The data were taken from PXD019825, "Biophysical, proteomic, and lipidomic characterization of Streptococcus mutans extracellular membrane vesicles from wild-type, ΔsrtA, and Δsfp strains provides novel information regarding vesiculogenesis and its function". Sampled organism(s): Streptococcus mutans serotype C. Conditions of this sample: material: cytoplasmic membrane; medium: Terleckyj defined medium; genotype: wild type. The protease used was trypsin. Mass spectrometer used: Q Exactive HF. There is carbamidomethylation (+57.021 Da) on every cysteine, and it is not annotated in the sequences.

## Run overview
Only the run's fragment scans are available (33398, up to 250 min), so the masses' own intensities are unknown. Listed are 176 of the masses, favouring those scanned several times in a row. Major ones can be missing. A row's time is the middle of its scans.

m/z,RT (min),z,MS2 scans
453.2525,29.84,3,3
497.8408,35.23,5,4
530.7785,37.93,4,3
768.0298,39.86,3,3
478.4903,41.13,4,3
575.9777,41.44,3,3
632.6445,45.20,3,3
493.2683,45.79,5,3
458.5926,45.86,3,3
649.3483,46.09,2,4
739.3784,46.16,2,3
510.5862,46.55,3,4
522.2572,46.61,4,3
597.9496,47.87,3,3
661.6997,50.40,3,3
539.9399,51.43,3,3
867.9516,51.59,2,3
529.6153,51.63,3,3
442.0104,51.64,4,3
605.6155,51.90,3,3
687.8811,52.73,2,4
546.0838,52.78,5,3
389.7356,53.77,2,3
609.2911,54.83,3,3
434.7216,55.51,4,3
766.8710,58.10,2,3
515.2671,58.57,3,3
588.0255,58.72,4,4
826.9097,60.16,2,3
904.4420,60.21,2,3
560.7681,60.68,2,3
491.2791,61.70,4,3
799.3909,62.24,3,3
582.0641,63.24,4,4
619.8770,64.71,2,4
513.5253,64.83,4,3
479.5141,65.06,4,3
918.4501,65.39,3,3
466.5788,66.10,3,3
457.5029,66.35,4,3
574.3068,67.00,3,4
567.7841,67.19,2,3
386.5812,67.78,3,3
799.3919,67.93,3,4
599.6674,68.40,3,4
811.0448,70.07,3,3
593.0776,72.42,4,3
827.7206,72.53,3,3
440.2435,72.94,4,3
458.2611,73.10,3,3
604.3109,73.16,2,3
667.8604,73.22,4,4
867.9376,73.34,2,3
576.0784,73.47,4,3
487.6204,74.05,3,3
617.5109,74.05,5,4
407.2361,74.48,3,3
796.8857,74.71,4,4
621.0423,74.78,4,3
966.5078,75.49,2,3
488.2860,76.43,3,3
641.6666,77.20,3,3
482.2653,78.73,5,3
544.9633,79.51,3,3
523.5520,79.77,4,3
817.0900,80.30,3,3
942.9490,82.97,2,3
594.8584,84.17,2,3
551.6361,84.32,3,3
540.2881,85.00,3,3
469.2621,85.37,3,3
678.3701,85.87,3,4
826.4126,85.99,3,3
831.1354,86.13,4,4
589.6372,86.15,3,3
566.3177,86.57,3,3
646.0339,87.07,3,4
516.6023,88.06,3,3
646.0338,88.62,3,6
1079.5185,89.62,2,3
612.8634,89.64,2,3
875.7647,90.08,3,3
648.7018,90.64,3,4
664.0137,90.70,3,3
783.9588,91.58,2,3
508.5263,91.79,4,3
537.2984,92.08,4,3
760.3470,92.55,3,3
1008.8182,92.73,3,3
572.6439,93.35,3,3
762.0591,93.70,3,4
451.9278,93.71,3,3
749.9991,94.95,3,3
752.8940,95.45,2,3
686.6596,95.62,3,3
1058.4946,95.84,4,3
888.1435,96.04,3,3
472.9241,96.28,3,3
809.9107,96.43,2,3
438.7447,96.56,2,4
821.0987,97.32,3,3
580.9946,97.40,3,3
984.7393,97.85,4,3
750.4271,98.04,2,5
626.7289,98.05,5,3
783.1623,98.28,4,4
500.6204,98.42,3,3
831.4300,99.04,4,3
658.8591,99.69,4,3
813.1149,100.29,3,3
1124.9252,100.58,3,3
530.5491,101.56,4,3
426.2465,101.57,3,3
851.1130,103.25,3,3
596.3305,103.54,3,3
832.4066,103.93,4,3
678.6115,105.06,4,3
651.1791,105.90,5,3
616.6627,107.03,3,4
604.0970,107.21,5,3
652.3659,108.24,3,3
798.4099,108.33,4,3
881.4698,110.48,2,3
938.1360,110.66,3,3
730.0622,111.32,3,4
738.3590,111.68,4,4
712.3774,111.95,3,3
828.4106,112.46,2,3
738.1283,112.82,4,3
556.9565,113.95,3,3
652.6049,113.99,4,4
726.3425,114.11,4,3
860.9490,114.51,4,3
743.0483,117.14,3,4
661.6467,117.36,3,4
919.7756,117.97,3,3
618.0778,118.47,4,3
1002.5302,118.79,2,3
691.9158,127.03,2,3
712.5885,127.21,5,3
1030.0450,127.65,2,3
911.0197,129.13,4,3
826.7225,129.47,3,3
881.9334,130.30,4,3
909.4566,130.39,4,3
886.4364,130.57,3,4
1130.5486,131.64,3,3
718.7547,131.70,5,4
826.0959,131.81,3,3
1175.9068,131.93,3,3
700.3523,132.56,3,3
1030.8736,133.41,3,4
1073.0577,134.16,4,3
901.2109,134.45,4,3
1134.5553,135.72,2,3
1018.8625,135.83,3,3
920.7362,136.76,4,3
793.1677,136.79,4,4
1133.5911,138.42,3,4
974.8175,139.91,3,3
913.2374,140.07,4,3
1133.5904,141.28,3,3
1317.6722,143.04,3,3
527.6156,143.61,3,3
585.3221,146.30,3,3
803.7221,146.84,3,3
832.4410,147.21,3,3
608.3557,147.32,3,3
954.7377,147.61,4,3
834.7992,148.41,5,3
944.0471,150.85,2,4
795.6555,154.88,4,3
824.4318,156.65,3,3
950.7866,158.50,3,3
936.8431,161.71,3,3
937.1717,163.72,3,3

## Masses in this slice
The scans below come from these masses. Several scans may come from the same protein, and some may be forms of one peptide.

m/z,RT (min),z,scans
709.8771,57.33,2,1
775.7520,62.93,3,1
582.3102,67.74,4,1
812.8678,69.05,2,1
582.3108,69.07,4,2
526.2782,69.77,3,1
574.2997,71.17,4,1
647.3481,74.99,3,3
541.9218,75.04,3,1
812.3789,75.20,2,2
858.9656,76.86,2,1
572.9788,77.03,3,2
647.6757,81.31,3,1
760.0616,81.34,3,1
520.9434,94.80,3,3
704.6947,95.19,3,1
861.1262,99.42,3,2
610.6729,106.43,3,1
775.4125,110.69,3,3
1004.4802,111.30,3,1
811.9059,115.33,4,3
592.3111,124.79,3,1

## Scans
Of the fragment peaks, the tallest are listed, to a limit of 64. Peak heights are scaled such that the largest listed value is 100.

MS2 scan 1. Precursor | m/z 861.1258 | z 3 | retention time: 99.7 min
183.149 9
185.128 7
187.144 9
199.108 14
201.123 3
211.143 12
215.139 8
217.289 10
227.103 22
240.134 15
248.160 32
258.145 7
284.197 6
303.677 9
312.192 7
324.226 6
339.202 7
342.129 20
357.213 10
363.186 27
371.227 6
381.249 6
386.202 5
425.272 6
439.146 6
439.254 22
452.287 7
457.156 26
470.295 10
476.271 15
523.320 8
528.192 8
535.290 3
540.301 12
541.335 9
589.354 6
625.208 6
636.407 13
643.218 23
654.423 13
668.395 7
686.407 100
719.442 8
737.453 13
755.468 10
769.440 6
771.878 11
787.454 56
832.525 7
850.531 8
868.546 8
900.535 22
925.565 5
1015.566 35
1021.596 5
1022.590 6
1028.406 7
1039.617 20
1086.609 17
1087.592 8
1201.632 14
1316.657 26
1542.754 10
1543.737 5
Fragment matches: [(183.149, "internal PL-CO"), (185.128, "internal LA"), (187.144, "internal LT-CO"), (199.108, "internal TP"), (211.143, "internal PL"), (215.139, "internal LT"), (227.103, "internal PE"), (240.134, "b2-H2O"), (248.160, "y2"), (258.145, "b2"), (284.197, "internal VLA"), (312.192, "internal ITP"), (324.226, "internal PLI"), (339.202, "b3-H2O"), (342.129, "internal PED"), (357.213, "b3"), (363.186, "y3"), (386.202, "internal TIGN"), (425.272, "internal ITPL"), (439.254, "internal PLID"), (452.287, "b4-H2O"), (457.156, "internal PEDD"), (470.295, "b4"), (476.271, "y4"), (523.320, "b5-H2O"), (528.192, "internal PEDDA"), (535.290, "y10-NH3^2"), (540.301, "internal PLIDT"), (541.335, "b5"), (589.354, "y5"), (636.407, "b6-H2O"), (643.218, "internal PEDDAD"), (654.423, "b6"), (668.395, "y6-H2O"), (686.407, "y6"), (737.453, "b7-H2O"), (755.468, "b7"), (769.440, "y7-H2O"), (771.878, "y14^2"), (787.454, "y7"), (850.531, "b8-H2O"), (868.546, "b8"), (900.535, "y8"), (925.565, "b9"), (1015.566, "y9"), (1021.596, "b10-H2O"), (1022.590, "b10-NH3"), (1039.617, "b10"), (1086.609, "y10"), (1201.632, "y11"), (1316.657, "y12"), (1542.754, "y14")]
Candidate: EKVLALTIGNPEDDADITPLIDTK - almost certain

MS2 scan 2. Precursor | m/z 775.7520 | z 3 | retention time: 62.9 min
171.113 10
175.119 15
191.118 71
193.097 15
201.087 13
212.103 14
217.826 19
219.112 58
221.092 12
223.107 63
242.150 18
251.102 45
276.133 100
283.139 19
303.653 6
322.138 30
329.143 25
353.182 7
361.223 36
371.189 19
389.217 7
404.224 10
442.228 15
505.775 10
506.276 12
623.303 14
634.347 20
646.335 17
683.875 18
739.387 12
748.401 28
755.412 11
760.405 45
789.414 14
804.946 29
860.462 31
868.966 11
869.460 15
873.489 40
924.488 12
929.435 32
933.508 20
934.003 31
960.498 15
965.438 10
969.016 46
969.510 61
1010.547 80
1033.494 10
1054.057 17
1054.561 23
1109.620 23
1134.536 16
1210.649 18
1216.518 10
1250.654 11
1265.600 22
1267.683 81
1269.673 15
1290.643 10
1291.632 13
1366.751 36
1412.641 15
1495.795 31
Fragment matches: [(171.113, "internal GI"), (175.119, "y1"), (191.118, "a2"), (201.087, "internal AE"), (219.112, "b2"), (242.150, "internal QL"), (276.133, "b3"), (329.143, "internal AEQ"), (353.182, "internal EQL-H2O"), (361.223, "a4"), (371.189, "internal EQL"), (389.217, "b4"), (404.224, "y3"), (442.228, "internal IAEQ"), (505.775, "y8^2"), (506.276, "y8^2+i"), (634.347, "y11^2"), (683.875, "y12^2"), (739.387, "y13-H2O^2"), (748.401, "y13^2"), (760.405, "y6"), (804.946, "y14^2"), (860.462, "y15-NH3^2"), (868.966, "y15^2"), (873.489, "y7"), (924.488, "y16-H2O^2"), (960.498, "y17-NH3^2"), (969.016, "y17^2"), (969.510, "y17^2+i"), (1010.547, "y8"), (1054.057, "y19^2"), (1054.561, "y19^2+i"), (1109.620, "y9"), (1210.649, "y10"), (1250.654, "y11-NH3"), (1267.683, "y11"), (1366.751, "y12"), (1495.795, "y13")]
Candidate: AFGIAEQLEVGTVHINNKTQR - almost certain

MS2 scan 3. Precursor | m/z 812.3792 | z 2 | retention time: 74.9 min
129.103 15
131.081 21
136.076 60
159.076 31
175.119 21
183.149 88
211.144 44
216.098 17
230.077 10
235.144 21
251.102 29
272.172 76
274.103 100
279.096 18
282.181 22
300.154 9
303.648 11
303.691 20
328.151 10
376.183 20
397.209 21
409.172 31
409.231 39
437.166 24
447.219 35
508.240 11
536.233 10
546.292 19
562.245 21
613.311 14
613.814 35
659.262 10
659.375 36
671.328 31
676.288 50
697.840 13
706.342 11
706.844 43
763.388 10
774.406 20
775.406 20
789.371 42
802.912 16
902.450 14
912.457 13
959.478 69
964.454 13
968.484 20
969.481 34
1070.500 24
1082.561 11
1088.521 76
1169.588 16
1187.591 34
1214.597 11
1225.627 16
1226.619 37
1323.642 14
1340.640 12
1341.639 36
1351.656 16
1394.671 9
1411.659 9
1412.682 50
Fragment matches: [(129.103, "y1-H2O"), (131.081, "a2"), (136.076, "immonium Y"), (159.076, "b2"), (274.103, "b3"), (300.154, "internal EGL"), (376.183, "y3"), (409.172, "a4"), (437.166, "b4"), (447.219, "y4"), (508.240, "a5"), (536.233, "b5"), (562.245, "y5"), (659.262, "y6-NH3"), (676.288, "y6"), (789.371, "y7"), (902.450, "y8"), (959.478, "y9"), (1088.521, "y10"), (1169.588, "y11-H2O"), (1187.591, "y11")]
Candidate: SADYVEGLINDANDK - almost certain

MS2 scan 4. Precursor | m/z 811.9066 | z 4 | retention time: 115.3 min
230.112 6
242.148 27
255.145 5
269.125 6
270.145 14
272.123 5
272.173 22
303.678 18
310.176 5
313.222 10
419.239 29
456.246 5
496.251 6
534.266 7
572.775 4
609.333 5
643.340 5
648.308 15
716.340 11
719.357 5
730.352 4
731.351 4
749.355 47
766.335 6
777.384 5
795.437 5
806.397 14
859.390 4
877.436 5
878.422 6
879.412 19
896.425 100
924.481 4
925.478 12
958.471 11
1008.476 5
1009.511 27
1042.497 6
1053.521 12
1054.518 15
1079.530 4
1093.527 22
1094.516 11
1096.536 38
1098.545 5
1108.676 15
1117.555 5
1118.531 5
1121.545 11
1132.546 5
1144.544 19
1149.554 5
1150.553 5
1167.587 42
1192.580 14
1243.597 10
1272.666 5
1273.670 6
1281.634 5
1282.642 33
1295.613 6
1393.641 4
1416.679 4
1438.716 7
Fragment matches: [(242.148, "internal LQ"), (255.145, "y2-NH3"), (270.145, "b3-H2O"), (272.173, "y2"), (419.239, "y3"), (496.251, "y8-H2O^2"), (534.266, "y4"), (648.308, "y5"), (716.340, "b7"), (731.351, "y6-H2O"), (749.355, "y6"), (806.397, "y14-NH3^2"), (878.422, "y7-H2O"), (879.412, "y15^2"), (896.425, "y7"), (958.471, "b9"), (1009.511, "y8"), (1079.530, "y9-NH3"), (1096.536, "y9"), (1118.531, "b21^2"), (1149.554, "y10-H2O"), (1150.553, "y10-NH3"), (1167.587, "y10"), (1295.613, "y11")]
Candidate: VTSVEEAIEISNKSEYGLQASIFTNDFPR - highly likely

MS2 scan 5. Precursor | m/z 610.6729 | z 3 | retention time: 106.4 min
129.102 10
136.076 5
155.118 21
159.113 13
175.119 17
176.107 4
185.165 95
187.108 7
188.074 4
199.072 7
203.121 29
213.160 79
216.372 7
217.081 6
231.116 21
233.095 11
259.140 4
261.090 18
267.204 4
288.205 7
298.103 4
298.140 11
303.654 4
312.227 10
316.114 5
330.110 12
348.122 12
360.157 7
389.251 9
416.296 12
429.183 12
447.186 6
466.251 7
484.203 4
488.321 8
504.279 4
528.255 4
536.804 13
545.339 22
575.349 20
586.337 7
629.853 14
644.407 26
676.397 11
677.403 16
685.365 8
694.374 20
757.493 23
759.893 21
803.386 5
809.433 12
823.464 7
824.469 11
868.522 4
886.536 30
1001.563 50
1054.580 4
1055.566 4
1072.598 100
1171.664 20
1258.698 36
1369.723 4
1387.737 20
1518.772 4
Fragment matches: [(159.113, "internal SV-CO"), (175.119, "y1"), (185.165, "a2"), (187.108, "internal SV"), (199.072, "internal ES-H2O"), (203.121, "internal VM-CO"), (213.160, "b2"), (217.081, "internal ES"), (231.116, "internal VM"), (233.095, "internal ME-CO"), (261.090, "internal ME"), (288.205, "y2"), (312.227, "b3"), (330.110, "internal MES-H2O"), (348.122, "internal MES"), (360.157, "internal VME"), (416.296, "y3"), (536.804, "y9^2"), (545.339, "y4"), (586.337, "y10^2"), (629.853, "y11^2"), (644.407, "y5"), (685.365, "y12-H2O^2"), (694.374, "y12^2"), (757.493, "y6"), (759.893, "y13^2"), (809.433, "y14^2"), (868.522, "y7-H2O"), (886.536, "y7"), (1001.563, "y8"), (1054.580, "y9-H2O"), (1055.566, "y9-NH3"), (1072.598, "y9"), (1171.664, "y10"), (1258.698, "y11"), (1369.723, "y12-H2O"), (1387.737, "y12"), (1518.772, "y13")]
Candidate: VLVMESVADELVEKIR - almost certain
Likely also present: EADIKFDLAFTSVLTR (3+, m/z 609.33): b3 316.114, y3 389.251, y4 488.321, y5 575.349, y6 676.397, y7 823.464

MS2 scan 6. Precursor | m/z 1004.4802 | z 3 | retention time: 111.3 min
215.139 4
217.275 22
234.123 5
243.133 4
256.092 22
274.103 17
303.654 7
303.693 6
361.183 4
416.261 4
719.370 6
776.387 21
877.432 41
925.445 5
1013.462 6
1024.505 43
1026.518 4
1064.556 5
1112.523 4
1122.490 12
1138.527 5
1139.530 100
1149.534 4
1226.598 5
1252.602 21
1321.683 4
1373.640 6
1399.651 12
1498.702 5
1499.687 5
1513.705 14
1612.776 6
Fragment matches: [(215.139, "internal EI-CO"), (243.133, "internal EI"), (256.092, "b3-H2O"), (274.103, "b3"), (361.183, "y3"), (719.370, "y7"), (776.387, "y8"), (877.432, "y9"), (1024.505, "y10"), (1122.490, "y11-NH3"), (1138.527, "b21-NH3^2"), (1139.530, "y11"), (1252.602, "y12"), (1399.651, "b13"), (1498.702, "b14"), (1513.705, "y14"), (1612.776, "b15")]
Candidate: GSEIGDYIVEHQAVNFIN(+0.98)FTGSTGIGER - highly likely

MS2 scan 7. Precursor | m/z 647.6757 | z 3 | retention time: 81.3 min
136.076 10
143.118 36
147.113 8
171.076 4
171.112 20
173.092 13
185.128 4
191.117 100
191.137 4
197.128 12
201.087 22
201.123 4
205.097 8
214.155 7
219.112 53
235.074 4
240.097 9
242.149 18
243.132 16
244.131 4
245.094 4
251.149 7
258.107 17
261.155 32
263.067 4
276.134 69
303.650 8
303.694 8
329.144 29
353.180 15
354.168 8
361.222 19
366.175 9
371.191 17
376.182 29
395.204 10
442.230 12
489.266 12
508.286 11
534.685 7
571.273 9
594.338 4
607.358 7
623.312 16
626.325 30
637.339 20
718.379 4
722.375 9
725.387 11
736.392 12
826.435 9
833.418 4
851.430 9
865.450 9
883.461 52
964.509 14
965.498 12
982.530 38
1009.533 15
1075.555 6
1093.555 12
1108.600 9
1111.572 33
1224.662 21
Relative to scan 2, the neutral mass is about 384.23 Da lighter. Recurring here: that scan's b2 and b3. Moved by the same mass: that scan's y6 to 376.182 (y3 here), y7 to 489.266 (y4 here), y8 to 626.325 (y5 here), y9 to 725.387 (y6 here), y10 to 826.435 (y7 here).
Fragment matches: [(143.118, "internal GI-CO"), (147.113, "y1"), (171.112, "internal GI"), (173.092, "internal AE-CO"), (185.128, "internal IA"), (191.117, "a2"), (201.087, "internal AE"), (201.123, "internal TV"), (205.097, "internal FG"), (214.155, "internal QL-CO"), (219.112, "b2"), (240.097, "internal EQ-H2O"), (242.149, "internal QL"), (243.132, "internal LE"), (244.131, "y2-NH3"), (251.149, "internal HI"), (258.107, "internal EQ"), (261.155, "y2"), (276.134, "b3"), (329.144, "internal AEQ"), (353.180, "internal EQL-H2O"), (366.175, "internal HIN(+0.98)"), (371.191, "internal EQL"), (376.182, "y3"), (395.204, "internal GTVH"), (442.230, "y8^2"), (489.266, "y4"), (626.325, "y5"), (725.387, "y6"), (826.435, "y7"), (865.450, "y8-H2O"), (883.461, "y8"), (964.509, "y9-H2O"), (965.498, "y9-NH3"), (982.530, "y9"), (1093.555, "y10-H2O"), (1111.572, "y10"), (1224.662, "y11")]
Candidate: AFGIAEQLEVGTVHIN(+0.98)NK - highly likely

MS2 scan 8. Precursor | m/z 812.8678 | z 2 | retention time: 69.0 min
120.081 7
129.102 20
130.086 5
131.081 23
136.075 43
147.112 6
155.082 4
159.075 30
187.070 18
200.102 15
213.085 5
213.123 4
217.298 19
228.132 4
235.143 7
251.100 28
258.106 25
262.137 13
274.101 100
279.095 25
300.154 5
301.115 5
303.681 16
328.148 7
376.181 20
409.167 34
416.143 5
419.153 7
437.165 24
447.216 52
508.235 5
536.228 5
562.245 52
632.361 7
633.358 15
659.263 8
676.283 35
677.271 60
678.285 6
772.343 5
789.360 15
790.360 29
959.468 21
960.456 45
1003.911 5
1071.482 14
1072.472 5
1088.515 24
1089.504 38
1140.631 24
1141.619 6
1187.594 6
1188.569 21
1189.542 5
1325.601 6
Against scan 3, this peptide measures about 0.98 Da heavier. Shared peaks include scan 3's b2, b3, b4, b5, y3, y4 and y5. Moved by the same mass: that scan's y6 to 677.271, y7 to 790.360, y9 to 960.456, y10 to 1089.504, y11 to 1188.569.
Fragment matches: [(129.102, "y1-H2O"), (130.086, "y1-NH3"), (131.081, "a2"), (136.075, "immonium Y"), (147.112, "y1"), (159.075, "b2"), (187.070, "internal AD"), (251.100, "internal DY-CO"), (262.137, "y2"), (274.101, "b3"), (279.095, "internal DY"), (300.154, "internal EGL"), (301.115, "internal DAN"), (376.181, "y3"), (409.167, "a4"), (419.153, "b4-H2O"), (437.165, "b4"), (447.216, "y4"), (508.235, "a5"), (536.228, "b5"), (562.245, "y5"), (659.263, "y6-H2O"), (677.271, "y6"), (772.343, "y7-H2O"), (790.360, "y7"), (960.456, "y9"), (1071.482, "y10-H2O"), (1072.472, "y10-NH3"), (1089.504, "y10"), (1188.569, "y11")]
Candidate: SADYVEGLIN(+0.98)DANDK - almost certain

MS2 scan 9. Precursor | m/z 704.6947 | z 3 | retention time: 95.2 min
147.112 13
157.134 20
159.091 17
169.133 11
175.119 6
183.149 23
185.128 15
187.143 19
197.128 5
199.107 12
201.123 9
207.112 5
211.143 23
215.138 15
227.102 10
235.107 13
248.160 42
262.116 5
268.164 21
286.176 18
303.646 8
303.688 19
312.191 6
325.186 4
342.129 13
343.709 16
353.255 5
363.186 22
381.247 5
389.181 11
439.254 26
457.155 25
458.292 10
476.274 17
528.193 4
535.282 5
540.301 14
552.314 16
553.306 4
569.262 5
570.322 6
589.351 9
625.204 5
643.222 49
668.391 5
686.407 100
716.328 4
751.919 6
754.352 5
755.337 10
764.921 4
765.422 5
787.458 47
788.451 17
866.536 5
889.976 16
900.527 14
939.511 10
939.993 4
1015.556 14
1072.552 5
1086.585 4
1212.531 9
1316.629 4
Compared with scan 1, this peptide measures about 469.29 Da lighter. Shared peaks include that scan's y3, y4, y5, y6, y7, y8, y9 and y10. Shifted by that mass: that scan's b6 to 185.128 (b2 here), b7 to 286.176 (b3 here), b10 to 570.322 (b6 here).
Fragment matches: [(147.112, "y1"), (157.134, "a2"), (183.149, "internal PL-CO"), (185.128, "b2"), (187.143, "internal LT-CO"), (197.128, "internal LT-H2O"), (199.107, "internal TP"), (211.143, "internal PL"), (215.138, "internal LT"), (227.102, "internal PE"), (248.160, "y2"), (268.164, "b3-H2O"), (286.176, "b3"), (312.191, "internal ITP"), (342.129, "internal PED"), (343.709, "y6^2"), (363.186, "y3"), (381.247, "b4-H2O"), (439.254, "internal PLID"), (457.155, "internal PEDD"), (476.274, "y4"), (528.193, "internal PEDDA"), (535.282, "y10-NH3^2"), (540.301, "internal PLIDT"), (552.314, "b6-H2O"), (553.306, "b6-NH3"), (570.322, "b6"), (589.351, "y5"), (643.222, "internal PEDDAD"), (668.391, "y6-H2O"), (686.407, "y6"), (787.458, "y7"), (900.527, "y8"), (1015.556, "y9"), (1086.585, "y10"), (1212.531, "b12")]
Candidate: ALTIGNPEDDADITPLIDTK - almost certain

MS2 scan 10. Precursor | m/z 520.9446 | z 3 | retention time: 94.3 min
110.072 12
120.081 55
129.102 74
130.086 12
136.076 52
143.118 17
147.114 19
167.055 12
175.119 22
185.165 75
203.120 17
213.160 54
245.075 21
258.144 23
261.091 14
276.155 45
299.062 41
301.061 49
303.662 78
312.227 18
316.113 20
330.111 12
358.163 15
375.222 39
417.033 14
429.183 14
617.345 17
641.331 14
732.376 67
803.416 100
Relative to scan 5, the neutral mass is about 269.18 Da lighter. Recurring here: that scan's b2 and b3. Shifted by that mass: that scan's y3 to 147.114 (y1 here), y4 to 276.155 (y2 here), y5 to 375.222 (y3 here), y7 to 617.345 (y5 here), y8 to 732.376 (y6 here).
Fragment matches: [(129.102, "y1-H2O"), (130.086, "y1-NH3"), (147.114, "y1"), (185.165, "a2"), (213.160, "b2"), (245.075, "internal DE"), (258.144, "y2-H2O"), (261.091, "internal ME"), (276.155, "y2"), (312.227, "b3"), (316.113, "internal ADE"), (358.163, "internal DEL"), (375.222, "y3"), (617.345, "y5"), (641.331, "b6-H2O"), (732.376, "y6"), (803.416, "y7")]
Candidate: VLVMESVADELVEK - almost certain

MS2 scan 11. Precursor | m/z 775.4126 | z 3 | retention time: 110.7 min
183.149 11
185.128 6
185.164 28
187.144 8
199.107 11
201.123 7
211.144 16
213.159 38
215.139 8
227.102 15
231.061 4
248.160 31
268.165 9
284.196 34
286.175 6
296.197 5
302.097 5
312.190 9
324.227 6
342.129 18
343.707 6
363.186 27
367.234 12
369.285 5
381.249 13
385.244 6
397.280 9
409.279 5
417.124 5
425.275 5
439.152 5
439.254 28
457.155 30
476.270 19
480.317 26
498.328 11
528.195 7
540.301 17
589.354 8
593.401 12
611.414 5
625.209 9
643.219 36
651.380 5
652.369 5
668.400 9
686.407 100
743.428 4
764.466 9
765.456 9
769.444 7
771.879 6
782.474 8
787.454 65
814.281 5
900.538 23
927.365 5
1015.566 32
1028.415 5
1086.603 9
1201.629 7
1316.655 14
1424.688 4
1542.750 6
Compared with scan 9, this peptide measures about 212.15 Da heavier. Recurring here: that scan's y4, y5, y6, y6^2, y7, y8, y9 and y10. Shifted by that mass: scan 9's b2 to 397.280 (b4 here), b3 to 498.328 (b5 here), b6 to 782.474 (b8 here), b12 to 1424.688 (b14 here).
Fragment matches: [(183.149, "internal PL-CO"), (185.128, "internal LA"), (185.164, "a2"), (187.144, "internal LT-CO"), (199.107, "internal TP"), (211.144, "internal PL"), (213.159, "b2"), (215.139, "internal LT"), (227.102, "internal PE"), (231.061, "internal DD"), (248.160, "y2"), (284.196, "b3"), (286.175, "y5-H2O^2"), (302.097, "internal DDA"), (312.190, "internal ITP"), (324.227, "internal PLI"), (342.129, "internal PED"), (343.707, "y6^2"), (363.186, "y3"), (369.285, "a4"), (385.244, "internal LTIG"), (397.280, "b4"), (417.124, "internal DDAD"), (425.275, "internal ITPL"), (439.254, "internal PLID"), (457.155, "internal PEDD"), (476.270, "y4"), (480.317, "b5-H2O"), (498.328, "b5"), (528.195, "internal PEDDA"), (540.301, "internal PLIDT"), (589.354, "y5"), (593.401, "b6-H2O"), (611.414, "b6"), (643.219, "internal PEDDAD"), (668.400, "y6-H2O"), (686.407, "y6"), (764.466, "b8-H2O"), (769.444, "y7-H2O"), (771.879, "y14^2"), (782.474, "b8"), (787.454, "y7"), (900.538, "y8"), (1015.566, "y9"), (1086.603, "y10"), (1201.629, "y11"), (1316.655, "y12"), (1424.688, "b14"), (1542.750, "y14")]
Candidate: VLALTIGNPEDDADITPLIDTK - almost certain

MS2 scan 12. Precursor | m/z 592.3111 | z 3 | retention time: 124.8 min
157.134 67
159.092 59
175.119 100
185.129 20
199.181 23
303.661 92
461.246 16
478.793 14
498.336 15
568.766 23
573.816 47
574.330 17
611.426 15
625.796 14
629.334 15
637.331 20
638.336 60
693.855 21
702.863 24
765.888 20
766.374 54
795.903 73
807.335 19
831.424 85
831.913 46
Fragment matches: [(157.134, "a2"), (159.092, "immonium W"), (175.119, "y1"), (185.129, "b2"), (498.336, "y4"), (611.426, "y5"), (629.334, "y11-H2O^2"), (638.336, "y11^2"), (693.855, "y12-H2O^2"), (702.863, "y12^2"), (795.903, "y13^2"), (831.424, "y14^2")]
Candidate: LAWEEPFGPVLPIIR with a calcium ion in place of two protons (+37.947 Da); the site is not settled - highly likely

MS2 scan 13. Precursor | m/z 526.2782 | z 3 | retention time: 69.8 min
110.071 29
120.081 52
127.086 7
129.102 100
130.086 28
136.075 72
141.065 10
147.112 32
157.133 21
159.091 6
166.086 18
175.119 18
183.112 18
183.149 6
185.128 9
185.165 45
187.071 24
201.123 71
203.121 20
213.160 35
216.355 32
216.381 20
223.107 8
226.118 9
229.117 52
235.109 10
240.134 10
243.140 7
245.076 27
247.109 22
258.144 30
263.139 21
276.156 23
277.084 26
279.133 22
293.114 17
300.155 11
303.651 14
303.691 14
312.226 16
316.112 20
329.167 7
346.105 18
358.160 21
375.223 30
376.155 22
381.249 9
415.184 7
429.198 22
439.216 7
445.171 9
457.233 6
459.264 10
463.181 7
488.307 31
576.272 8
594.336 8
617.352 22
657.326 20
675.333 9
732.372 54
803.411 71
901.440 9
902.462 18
Compared with scan 10, this peptide measures about 16.00 Da heavier. Shared peaks include scan 10's b2, b3, y1, y2, y3, y5, y6 and y7.
Fragment matches: [(129.102, "y1-H2O"), (130.086, "y1-NH3"), (147.112, "y1"), (185.165, "a2"), (213.160, "b2"), (258.144, "y2-H2O"), (276.156, "y2"), (312.226, "b3"), (316.112, "internal ADE"), (358.160, "internal DEL"), (375.223, "y3"), (376.155, "internal VM(+15.99)E"), (415.184, "internal VADE"), (429.198, "internal ADEL"), (459.264, "b4"), (463.181, "internal VM(+15.99)ES"), (488.307, "y4"), (617.352, "y5"), (657.326, "b6-H2O"), (675.333, "b6"), (732.372, "y6"), (803.411, "y7")]
Candidate: VLVM(+15.99)ESVADELVEK - almost certain

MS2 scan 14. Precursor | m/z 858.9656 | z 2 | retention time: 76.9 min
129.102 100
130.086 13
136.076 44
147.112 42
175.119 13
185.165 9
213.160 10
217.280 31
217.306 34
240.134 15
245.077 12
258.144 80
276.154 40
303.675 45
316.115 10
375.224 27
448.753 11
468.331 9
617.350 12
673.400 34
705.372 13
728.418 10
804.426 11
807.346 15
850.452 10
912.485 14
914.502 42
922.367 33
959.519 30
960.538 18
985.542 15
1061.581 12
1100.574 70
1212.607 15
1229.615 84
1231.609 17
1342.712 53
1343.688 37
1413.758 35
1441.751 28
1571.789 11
Against scan 10, this peptide measures about 156.10 Da heavier. Recurring here: scan 10's y1, y2, y3 and y5. Moved by the same mass: that scan's b3 to 468.331 (b4 here).
Fragment matches: [(129.102, "y1-H2O"), (130.086, "y1-NH3"), (147.112, "y1"), (185.165, "internal VL-CO"), (213.160, "internal VL"), (245.077, "internal DE"), (258.144, "y2-H2O"), (276.154, "y2"), (316.115, "internal ADE"), (375.224, "y3"), (448.753, "b8-H2O^2"), (468.331, "b4"), (617.350, "y5"), (728.418, "b6"), (850.452, "prec-NH3^2"), (914.502, "b8"), (985.542, "b9"), (1100.574, "b10"), (1212.607, "b11-NH3"), (1229.615, "b11"), (1231.609, "y11-H2O"), (1342.712, "b12"), (1441.751, "b13")]
Candidate: RVLVMESVADELVEK - almost certain

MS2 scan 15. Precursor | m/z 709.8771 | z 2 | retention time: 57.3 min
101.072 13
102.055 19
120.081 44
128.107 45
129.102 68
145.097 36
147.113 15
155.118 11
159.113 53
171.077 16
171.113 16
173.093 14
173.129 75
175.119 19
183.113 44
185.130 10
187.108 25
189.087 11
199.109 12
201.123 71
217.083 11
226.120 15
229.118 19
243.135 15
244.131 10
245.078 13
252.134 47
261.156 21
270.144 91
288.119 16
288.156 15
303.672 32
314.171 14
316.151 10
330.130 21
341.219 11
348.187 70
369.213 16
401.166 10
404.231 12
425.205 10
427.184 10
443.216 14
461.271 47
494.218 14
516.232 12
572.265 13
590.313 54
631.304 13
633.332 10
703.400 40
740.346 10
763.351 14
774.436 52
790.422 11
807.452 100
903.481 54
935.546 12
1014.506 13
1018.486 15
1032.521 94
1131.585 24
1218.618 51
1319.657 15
Fragment matches: [(102.055, "immonium E"), (129.102, "y1-H2O"), (147.113, "y1"), (159.113, "internal SV-CO"), (171.077, "internal TS-H2O"), (173.129, "a2"), (183.113, "b2-H2O"), (185.130, "internal AI"), (187.108, "internal SV"), (189.087, "internal TS"), (201.123, "b2"), (229.118, "internal VE"), (243.135, "internal IE"), (244.131, "y2-NH3"), (261.156, "y2"), (270.144, "b3-H2O"), (288.156, "b3"), (314.171, "internal EAI"), (316.151, "internal SVE"), (330.130, "internal EEA"), (348.187, "y3"), (369.213, "b4-H2O"), (443.216, "internal EEAI"), (461.271, "y4"), (590.313, "y5"), (703.400, "y6"), (774.436, "y7"), (903.481, "y8"), (1014.506, "y9-H2O"), (1032.521, "y9"), (1131.585, "y10"), (1218.618, "y11"), (1319.657, "y12")]
Candidate: VTSVEEAIEISNK - highly likely

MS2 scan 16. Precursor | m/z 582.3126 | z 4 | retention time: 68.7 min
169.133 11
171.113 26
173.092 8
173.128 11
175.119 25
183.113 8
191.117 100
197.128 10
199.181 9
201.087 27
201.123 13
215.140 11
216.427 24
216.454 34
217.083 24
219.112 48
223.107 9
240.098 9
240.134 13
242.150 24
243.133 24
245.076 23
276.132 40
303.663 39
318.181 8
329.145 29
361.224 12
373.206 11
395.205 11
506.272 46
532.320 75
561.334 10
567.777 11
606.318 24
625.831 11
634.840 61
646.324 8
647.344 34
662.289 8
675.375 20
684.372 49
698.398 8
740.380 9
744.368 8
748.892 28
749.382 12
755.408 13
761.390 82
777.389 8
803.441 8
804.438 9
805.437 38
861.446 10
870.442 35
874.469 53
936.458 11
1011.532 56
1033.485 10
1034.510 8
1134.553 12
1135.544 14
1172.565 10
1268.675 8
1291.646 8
Relative to scan 2, this peptide measures about 0.99 Da heavier. The peaks in common include that scan's b2, b3 and y1. Moved by the same mass, divided by the ion's charge: that scan's y6 to 761.390, y7 to 874.469, y8 to 1011.532, y8^2 to 506.272, y11 to 1268.675.
Fragment matches: [(171.113, "internal GI"), (173.092, "internal AE-CO"), (173.128, "internal TV-CO"), (175.119, "y1"), (183.113, "internal TV-H2O"), (191.117, "a2"), (201.087, "internal AE"), (201.123, "internal TV"), (215.140, "internal LE-CO"), (216.454, "y5^3"), (219.112, "b2"), (242.150, "internal QL"), (243.133, "internal LE"), (276.132, "b3"), (318.181, "internal FGI"), (329.145, "internal AEQ"), (395.205, "internal GTVH"), (506.272, "y8^2"), (532.320, "y4"), (606.318, "y10^2"), (625.831, "y11-H2O^2"), (634.840, "y11^2"), (647.344, "y5"), (675.375, "y12-H2O^2"), (684.372, "y12^2"), (740.380, "y13-NH3^2"), (744.368, "y6-NH3"), (748.892, "y13^2"), (761.390, "y6"), (805.437, "y14^2"), (874.469, "y7"), (1011.532, "y8"), (1268.675, "y11")]
Candidate: AFGIAEQLEVGTVHINN(+0.98)KTQR - highly likely

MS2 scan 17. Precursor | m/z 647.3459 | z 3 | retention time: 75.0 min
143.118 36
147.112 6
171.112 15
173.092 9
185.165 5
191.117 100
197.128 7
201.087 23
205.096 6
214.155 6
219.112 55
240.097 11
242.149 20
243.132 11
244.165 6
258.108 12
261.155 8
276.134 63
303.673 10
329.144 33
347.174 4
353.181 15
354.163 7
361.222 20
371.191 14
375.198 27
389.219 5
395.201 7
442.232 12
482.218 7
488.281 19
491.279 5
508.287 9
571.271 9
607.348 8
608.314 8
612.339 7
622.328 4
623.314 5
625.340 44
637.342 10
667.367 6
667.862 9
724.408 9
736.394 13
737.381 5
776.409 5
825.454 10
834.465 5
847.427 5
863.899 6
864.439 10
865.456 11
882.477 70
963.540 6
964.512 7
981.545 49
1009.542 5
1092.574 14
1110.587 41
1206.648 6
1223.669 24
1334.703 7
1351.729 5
Against scan 7, this peptide measures about 0.99 Da lighter. Shared peaks include scan 7's b2, b3, y1 and y2. Shifted by that mass: scan 7's y3 to 375.198, y4 to 488.281, y5 to 625.340, y6 to 724.408, y7 to 825.454.
Fragment matches: [(143.118, "internal GI-CO"), (147.112, "y1"), (171.112, "internal GI"), (173.092, "internal AE-CO"), (191.117, "a2"), (201.087, "internal AE"), (205.096, "internal FG"), (214.155, "internal QL-CO"), (219.112, "b2"), (240.097, "internal EQ-H2O"), (242.149, "internal QL"), (243.132, "internal LE"), (258.108, "internal EQ"), (261.155, "y2"), (276.134, "b3"), (329.144, "internal AEQ"), (353.181, "internal EQL-H2O"), (361.222, "a4"), (371.191, "internal EQL"), (375.198, "y3"), (389.219, "b4"), (395.201, "internal GTVH"), (442.232, "internal IAEQ"), (488.281, "y4"), (491.279, "y9^2"), (608.314, "y5-NH3"), (612.339, "y11^2"), (625.340, "y5"), (667.367, "y12-H2O^2"), (724.408, "y6"), (776.409, "y14^2"), (825.454, "y7"), (865.456, "y8-NH3"), (882.477, "y8"), (963.540, "y9-H2O"), (964.512, "y9-NH3"), (981.545, "y9"), (1092.574, "y10-H2O"), (1110.587, "y10"), (1206.648, "y11-NH3"), (1223.669, "y11"), (1334.703, "y12-NH3"), (1351.729, "y12")]
Candidate: AFGIAEQLEVGTVHINNK - almost certain

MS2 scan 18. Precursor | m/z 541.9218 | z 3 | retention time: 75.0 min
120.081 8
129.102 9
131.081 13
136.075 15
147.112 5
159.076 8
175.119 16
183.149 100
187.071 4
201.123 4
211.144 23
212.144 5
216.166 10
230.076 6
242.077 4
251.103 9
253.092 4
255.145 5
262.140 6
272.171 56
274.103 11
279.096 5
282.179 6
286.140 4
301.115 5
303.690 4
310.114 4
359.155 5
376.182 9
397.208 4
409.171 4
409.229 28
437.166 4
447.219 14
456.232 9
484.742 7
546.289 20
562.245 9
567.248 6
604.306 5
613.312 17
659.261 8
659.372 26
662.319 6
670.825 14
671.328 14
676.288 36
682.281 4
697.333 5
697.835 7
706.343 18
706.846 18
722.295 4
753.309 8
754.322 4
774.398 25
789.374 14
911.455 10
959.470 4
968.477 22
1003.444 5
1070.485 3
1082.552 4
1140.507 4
Same neutral mass as scan 3, at another charge and at about the same time. Recurring here: that scan's b3, b4, y3, y4, y5, y6, y7 and y9.
Fragment matches: [(129.102, "y1-H2O"), (131.081, "a2"), (136.075, "immonium Y"), (147.112, "y1"), (159.076, "b2"), (262.140, "y2"), (274.103, "b3"), (286.140, "internal VEG"), (301.115, "internal NDA"), (359.155, "y3-NH3"), (376.182, "y3"), (409.171, "a4"), (437.166, "b4"), (447.219, "y4"), (562.245, "y5"), (659.261, "y6-NH3"), (676.288, "y6"), (722.295, "b7"), (789.374, "y7"), (959.470, "y9")]
Candidate: SADYVEGLINDANDK - almost certain

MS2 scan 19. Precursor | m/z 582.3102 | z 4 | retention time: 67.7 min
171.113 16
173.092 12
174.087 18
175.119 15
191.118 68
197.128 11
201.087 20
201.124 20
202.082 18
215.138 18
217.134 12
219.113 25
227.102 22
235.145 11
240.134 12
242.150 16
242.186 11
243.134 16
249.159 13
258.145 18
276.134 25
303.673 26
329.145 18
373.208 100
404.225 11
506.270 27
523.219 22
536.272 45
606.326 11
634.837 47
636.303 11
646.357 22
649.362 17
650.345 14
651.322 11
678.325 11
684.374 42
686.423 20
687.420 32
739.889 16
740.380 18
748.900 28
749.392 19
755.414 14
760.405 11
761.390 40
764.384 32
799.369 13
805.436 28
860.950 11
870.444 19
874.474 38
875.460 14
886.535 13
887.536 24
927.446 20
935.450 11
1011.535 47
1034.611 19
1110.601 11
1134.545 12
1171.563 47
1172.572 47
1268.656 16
The same precursor as scan 16. A modification may sit on another residue here, which would move the fragments between the two sites. Recurring here: that scan's y7, y8, y8^2, y10^2, y11^2, y12^2, y13^2 and y14^2.
Fragment matches: [(175.119, "y1"), (191.118, "a2"), (219.113, "b2"), (240.134, "internal VGT-H2O"), (242.150, "internal GIA"), (258.145, "internal VGT"), (276.134, "b3"), (329.145, "internal AEQ"), (404.225, "y3"), (506.270, "y8^2"), (606.326, "y10^2"), (634.837, "y11^2"), (646.357, "y5"), (684.374, "y12^2"), (739.889, "y13-H2O^2"), (740.380, "y13-NH3^2"), (748.900, "y13^2"), (761.390, "y6"), (805.436, "y14^2"), (860.950, "y15-NH3^2"), (874.474, "y7"), (1011.535, "y8"), (1110.601, "y9")]
Candidate: AFGIAEQLEVGTVHIN(+0.98)NKTQR - highly likely; else AFGIAEQLEVGTVHINN(+0.98)KTQR - less likely
Positional isomers that this scan does not fully resolve.

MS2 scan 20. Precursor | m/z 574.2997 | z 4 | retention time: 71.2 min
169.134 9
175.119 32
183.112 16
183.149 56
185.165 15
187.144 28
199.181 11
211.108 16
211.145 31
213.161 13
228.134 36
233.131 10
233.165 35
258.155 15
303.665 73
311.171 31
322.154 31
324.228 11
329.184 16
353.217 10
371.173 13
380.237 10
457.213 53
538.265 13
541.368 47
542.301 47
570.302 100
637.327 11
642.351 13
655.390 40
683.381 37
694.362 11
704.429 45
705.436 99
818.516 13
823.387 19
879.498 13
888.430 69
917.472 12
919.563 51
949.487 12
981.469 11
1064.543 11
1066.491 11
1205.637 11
Fragment matches: [(175.119, "y1"), (258.155, "a2"), (322.154, "y2"), (324.228, "internal PIL"), (371.173, "internal ICP"), (457.213, "b4"), (542.301, "a5"), (570.302, "b5"), (655.390, "a6"), (683.381, "b6"), (917.472, "y8-CH4SO"), (981.469, "y8"), (1064.543, "y9-CH4SO")]
Candidate: REGNLICPILFDKVTTDM(+15.99)R - highly likely

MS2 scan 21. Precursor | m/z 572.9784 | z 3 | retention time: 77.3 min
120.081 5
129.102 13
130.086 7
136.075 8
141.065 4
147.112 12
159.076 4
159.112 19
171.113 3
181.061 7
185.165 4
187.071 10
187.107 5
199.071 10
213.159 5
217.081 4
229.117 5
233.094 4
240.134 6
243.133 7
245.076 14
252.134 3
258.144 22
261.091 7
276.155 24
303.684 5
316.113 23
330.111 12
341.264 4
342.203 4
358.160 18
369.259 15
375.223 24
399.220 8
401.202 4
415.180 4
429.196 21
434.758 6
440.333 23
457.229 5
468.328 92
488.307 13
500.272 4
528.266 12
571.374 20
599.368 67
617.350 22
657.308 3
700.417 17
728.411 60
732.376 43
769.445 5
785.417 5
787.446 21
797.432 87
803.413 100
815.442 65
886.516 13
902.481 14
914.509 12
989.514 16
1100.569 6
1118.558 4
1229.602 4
The same neutral mass as scan 14, in a different charge state and at about the same time. Shared peaks include scan 14's b4, b6, b8, b10, y1, y2, y3 and y5.
Fragment matches: [(120.081, "b2-NH3^2"), (129.102, "y1-H2O"), (130.086, "y1-NH3"), (147.112, "y1"), (159.076, "internal AD-CO"), (159.112, "internal SV-CO"), (171.113, "internal VA"), (185.165, "internal VL-CO"), (187.071, "internal AD"), (187.107, "internal SV"), (199.071, "internal ES-H2O"), (213.159, "internal VL"), (217.081, "internal ES"), (229.117, "internal VE"), (233.094, "internal ME-CO"), (243.133, "internal EL"), (245.076, "internal DE"), (258.144, "y2-H2O"), (261.091, "internal ME"), (276.155, "y2"), (316.113, "internal ADE"), (341.264, "a3"), (342.203, "internal ELV"), (358.160, "internal DEL"), (369.259, "b3"), (375.223, "y3"), (399.220, "b7-H2O^2"), (415.180, "internal VADE"), (429.196, "internal ADEL"), (440.333, "a4"), (457.229, "internal DELV"), (468.328, "b4"), (488.307, "y4"), (571.374, "a5"), (599.368, "b5"), (617.350, "y5"), (700.417, "a6"), (728.411, "b6"), (732.376, "y6"), (787.446, "a7"), (797.432, "b7-H2O"), (803.413, "y7"), (815.442, "b7"), (886.516, "a8"), (902.481, "y8"), (914.509, "b8"), (989.514, "y9"), (1100.569, "b10"), (1118.558, "y10")]
Candidate: RVLVMESVADELVEK - almost certain

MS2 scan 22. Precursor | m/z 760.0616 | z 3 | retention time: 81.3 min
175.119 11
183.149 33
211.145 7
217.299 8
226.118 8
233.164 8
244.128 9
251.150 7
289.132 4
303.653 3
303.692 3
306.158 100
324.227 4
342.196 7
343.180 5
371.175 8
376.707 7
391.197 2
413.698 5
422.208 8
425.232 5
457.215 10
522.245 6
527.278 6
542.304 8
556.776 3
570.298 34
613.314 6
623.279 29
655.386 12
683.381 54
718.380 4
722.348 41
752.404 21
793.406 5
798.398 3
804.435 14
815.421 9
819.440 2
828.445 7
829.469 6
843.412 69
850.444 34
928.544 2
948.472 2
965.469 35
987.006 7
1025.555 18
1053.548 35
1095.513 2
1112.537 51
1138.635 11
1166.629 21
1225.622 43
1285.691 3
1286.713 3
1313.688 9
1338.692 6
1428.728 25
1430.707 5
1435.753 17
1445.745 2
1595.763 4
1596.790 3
Compared with scan 20, this peptide measures about 16.01 Da lighter. Recurring here: scan 20's b4, b5, b6 and y1. Moved by the same mass: scan 20's y8 to 965.469.
Fragment matches: [(175.119, "y1"), (183.149, "internal PI-CO"), (211.145, "internal PI"), (244.128, "internal DK"), (289.132, "y2-NH3"), (306.158, "y2"), (324.227, "internal PIL"), (342.196, "b6^2"), (371.175, "internal ICP"), (391.197, "internal FDK"), (413.698, "b7-NH3^2"), (422.208, "b7^2"), (457.215, "b4"), (527.278, "b9^2"), (542.304, "a5"), (556.776, "y9^2"), (570.298, "b5"), (613.314, "y10^2"), (623.279, "y5"), (655.386, "a6"), (683.381, "b6"), (718.380, "y12^2"), (722.348, "y6"), (798.398, "y13^2"), (815.421, "a7"), (819.440, "b14-H2O^2"), (828.445, "b14^2"), (843.412, "b7"), (850.444, "y7"), (965.469, "y8"), (987.006, "b17^2"), (1025.555, "a9"), (1053.548, "b9"), (1095.513, "y9-NH3"), (1112.537, "y9"), (1138.635, "a10"), (1166.629, "b10"), (1225.622, "y10"), (1313.688, "b11"), (1338.692, "y11"), (1428.728, "b12"), (1435.753, "y12")]
Candidate: REGNLICPILFDKVTTDMR - almost certain

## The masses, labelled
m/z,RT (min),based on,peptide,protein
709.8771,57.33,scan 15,VTSVEEAIEISNK,gapN
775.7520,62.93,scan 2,AFGIAEQLEVGTVHINNKTQR,gapN
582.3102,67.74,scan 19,AFGIAEQLEVGTVHIN(+0.98)NKTQR (site uncertain),gapN
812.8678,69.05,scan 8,SADYVEGLIN(+0.98)DANDK,gapN
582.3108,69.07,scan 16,AFGIAEQLEVGTVHINN(+0.98)KTQR,gapN
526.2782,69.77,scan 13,VLVM(+15.99)ESVADELVEK,gapN
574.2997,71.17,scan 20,REGNLICPILFDKVTTDM(+15.99)R,gapN
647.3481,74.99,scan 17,AFGIAEQLEVGTVHINNK,gapN
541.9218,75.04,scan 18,SADYVEGLINDANDK,gapN
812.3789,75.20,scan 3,SADYVEGLINDANDK,gapN
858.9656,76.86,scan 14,RVLVMESVADELVEK,gapN
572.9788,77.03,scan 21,RVLVMESVADELVEK,gapN
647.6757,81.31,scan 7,AFGIAEQLEVGTVHIN(+0.98)NK,gapN
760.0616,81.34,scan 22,REGNLICPILFDKVTTDMR,gapN
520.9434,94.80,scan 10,VLVMESVADELVEK,gapN
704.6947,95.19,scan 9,ALTIGNPEDDADITPLIDTK,gapN
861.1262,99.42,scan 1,EKVLALTIGNPEDDADITPLIDTK,gapN
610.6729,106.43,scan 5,VLVMESVADELVEKIR,gapN
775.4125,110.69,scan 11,VLALTIGNPEDDADITPLIDTK,gapN
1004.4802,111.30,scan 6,GSEIGDYIVEHQAVNFIN(+0.98)FTGSTGIGER,gapN
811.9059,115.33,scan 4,VTSVEEAIEISNKSEYGLQASIFTNDFPR,gapN
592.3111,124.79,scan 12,LAWEEPFGPVLPIIR with a calcium ion in place of two protons (+37.947 Da); the site is not settled,gapN

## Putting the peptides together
- Scans 1, 2, 3, 4, 5, 6, 7, 8, 9, 10, 11, 12, 13, 14, 15, 16, 17, 18, 19, 20, 21 and 22: 14 peptides of NADP-dependent glyceraldehyde-3-phosphate dehydrogenase (gapN, Q59931). These scans cover residues 210-237, 289-344 and 354-437 of its 475 residues.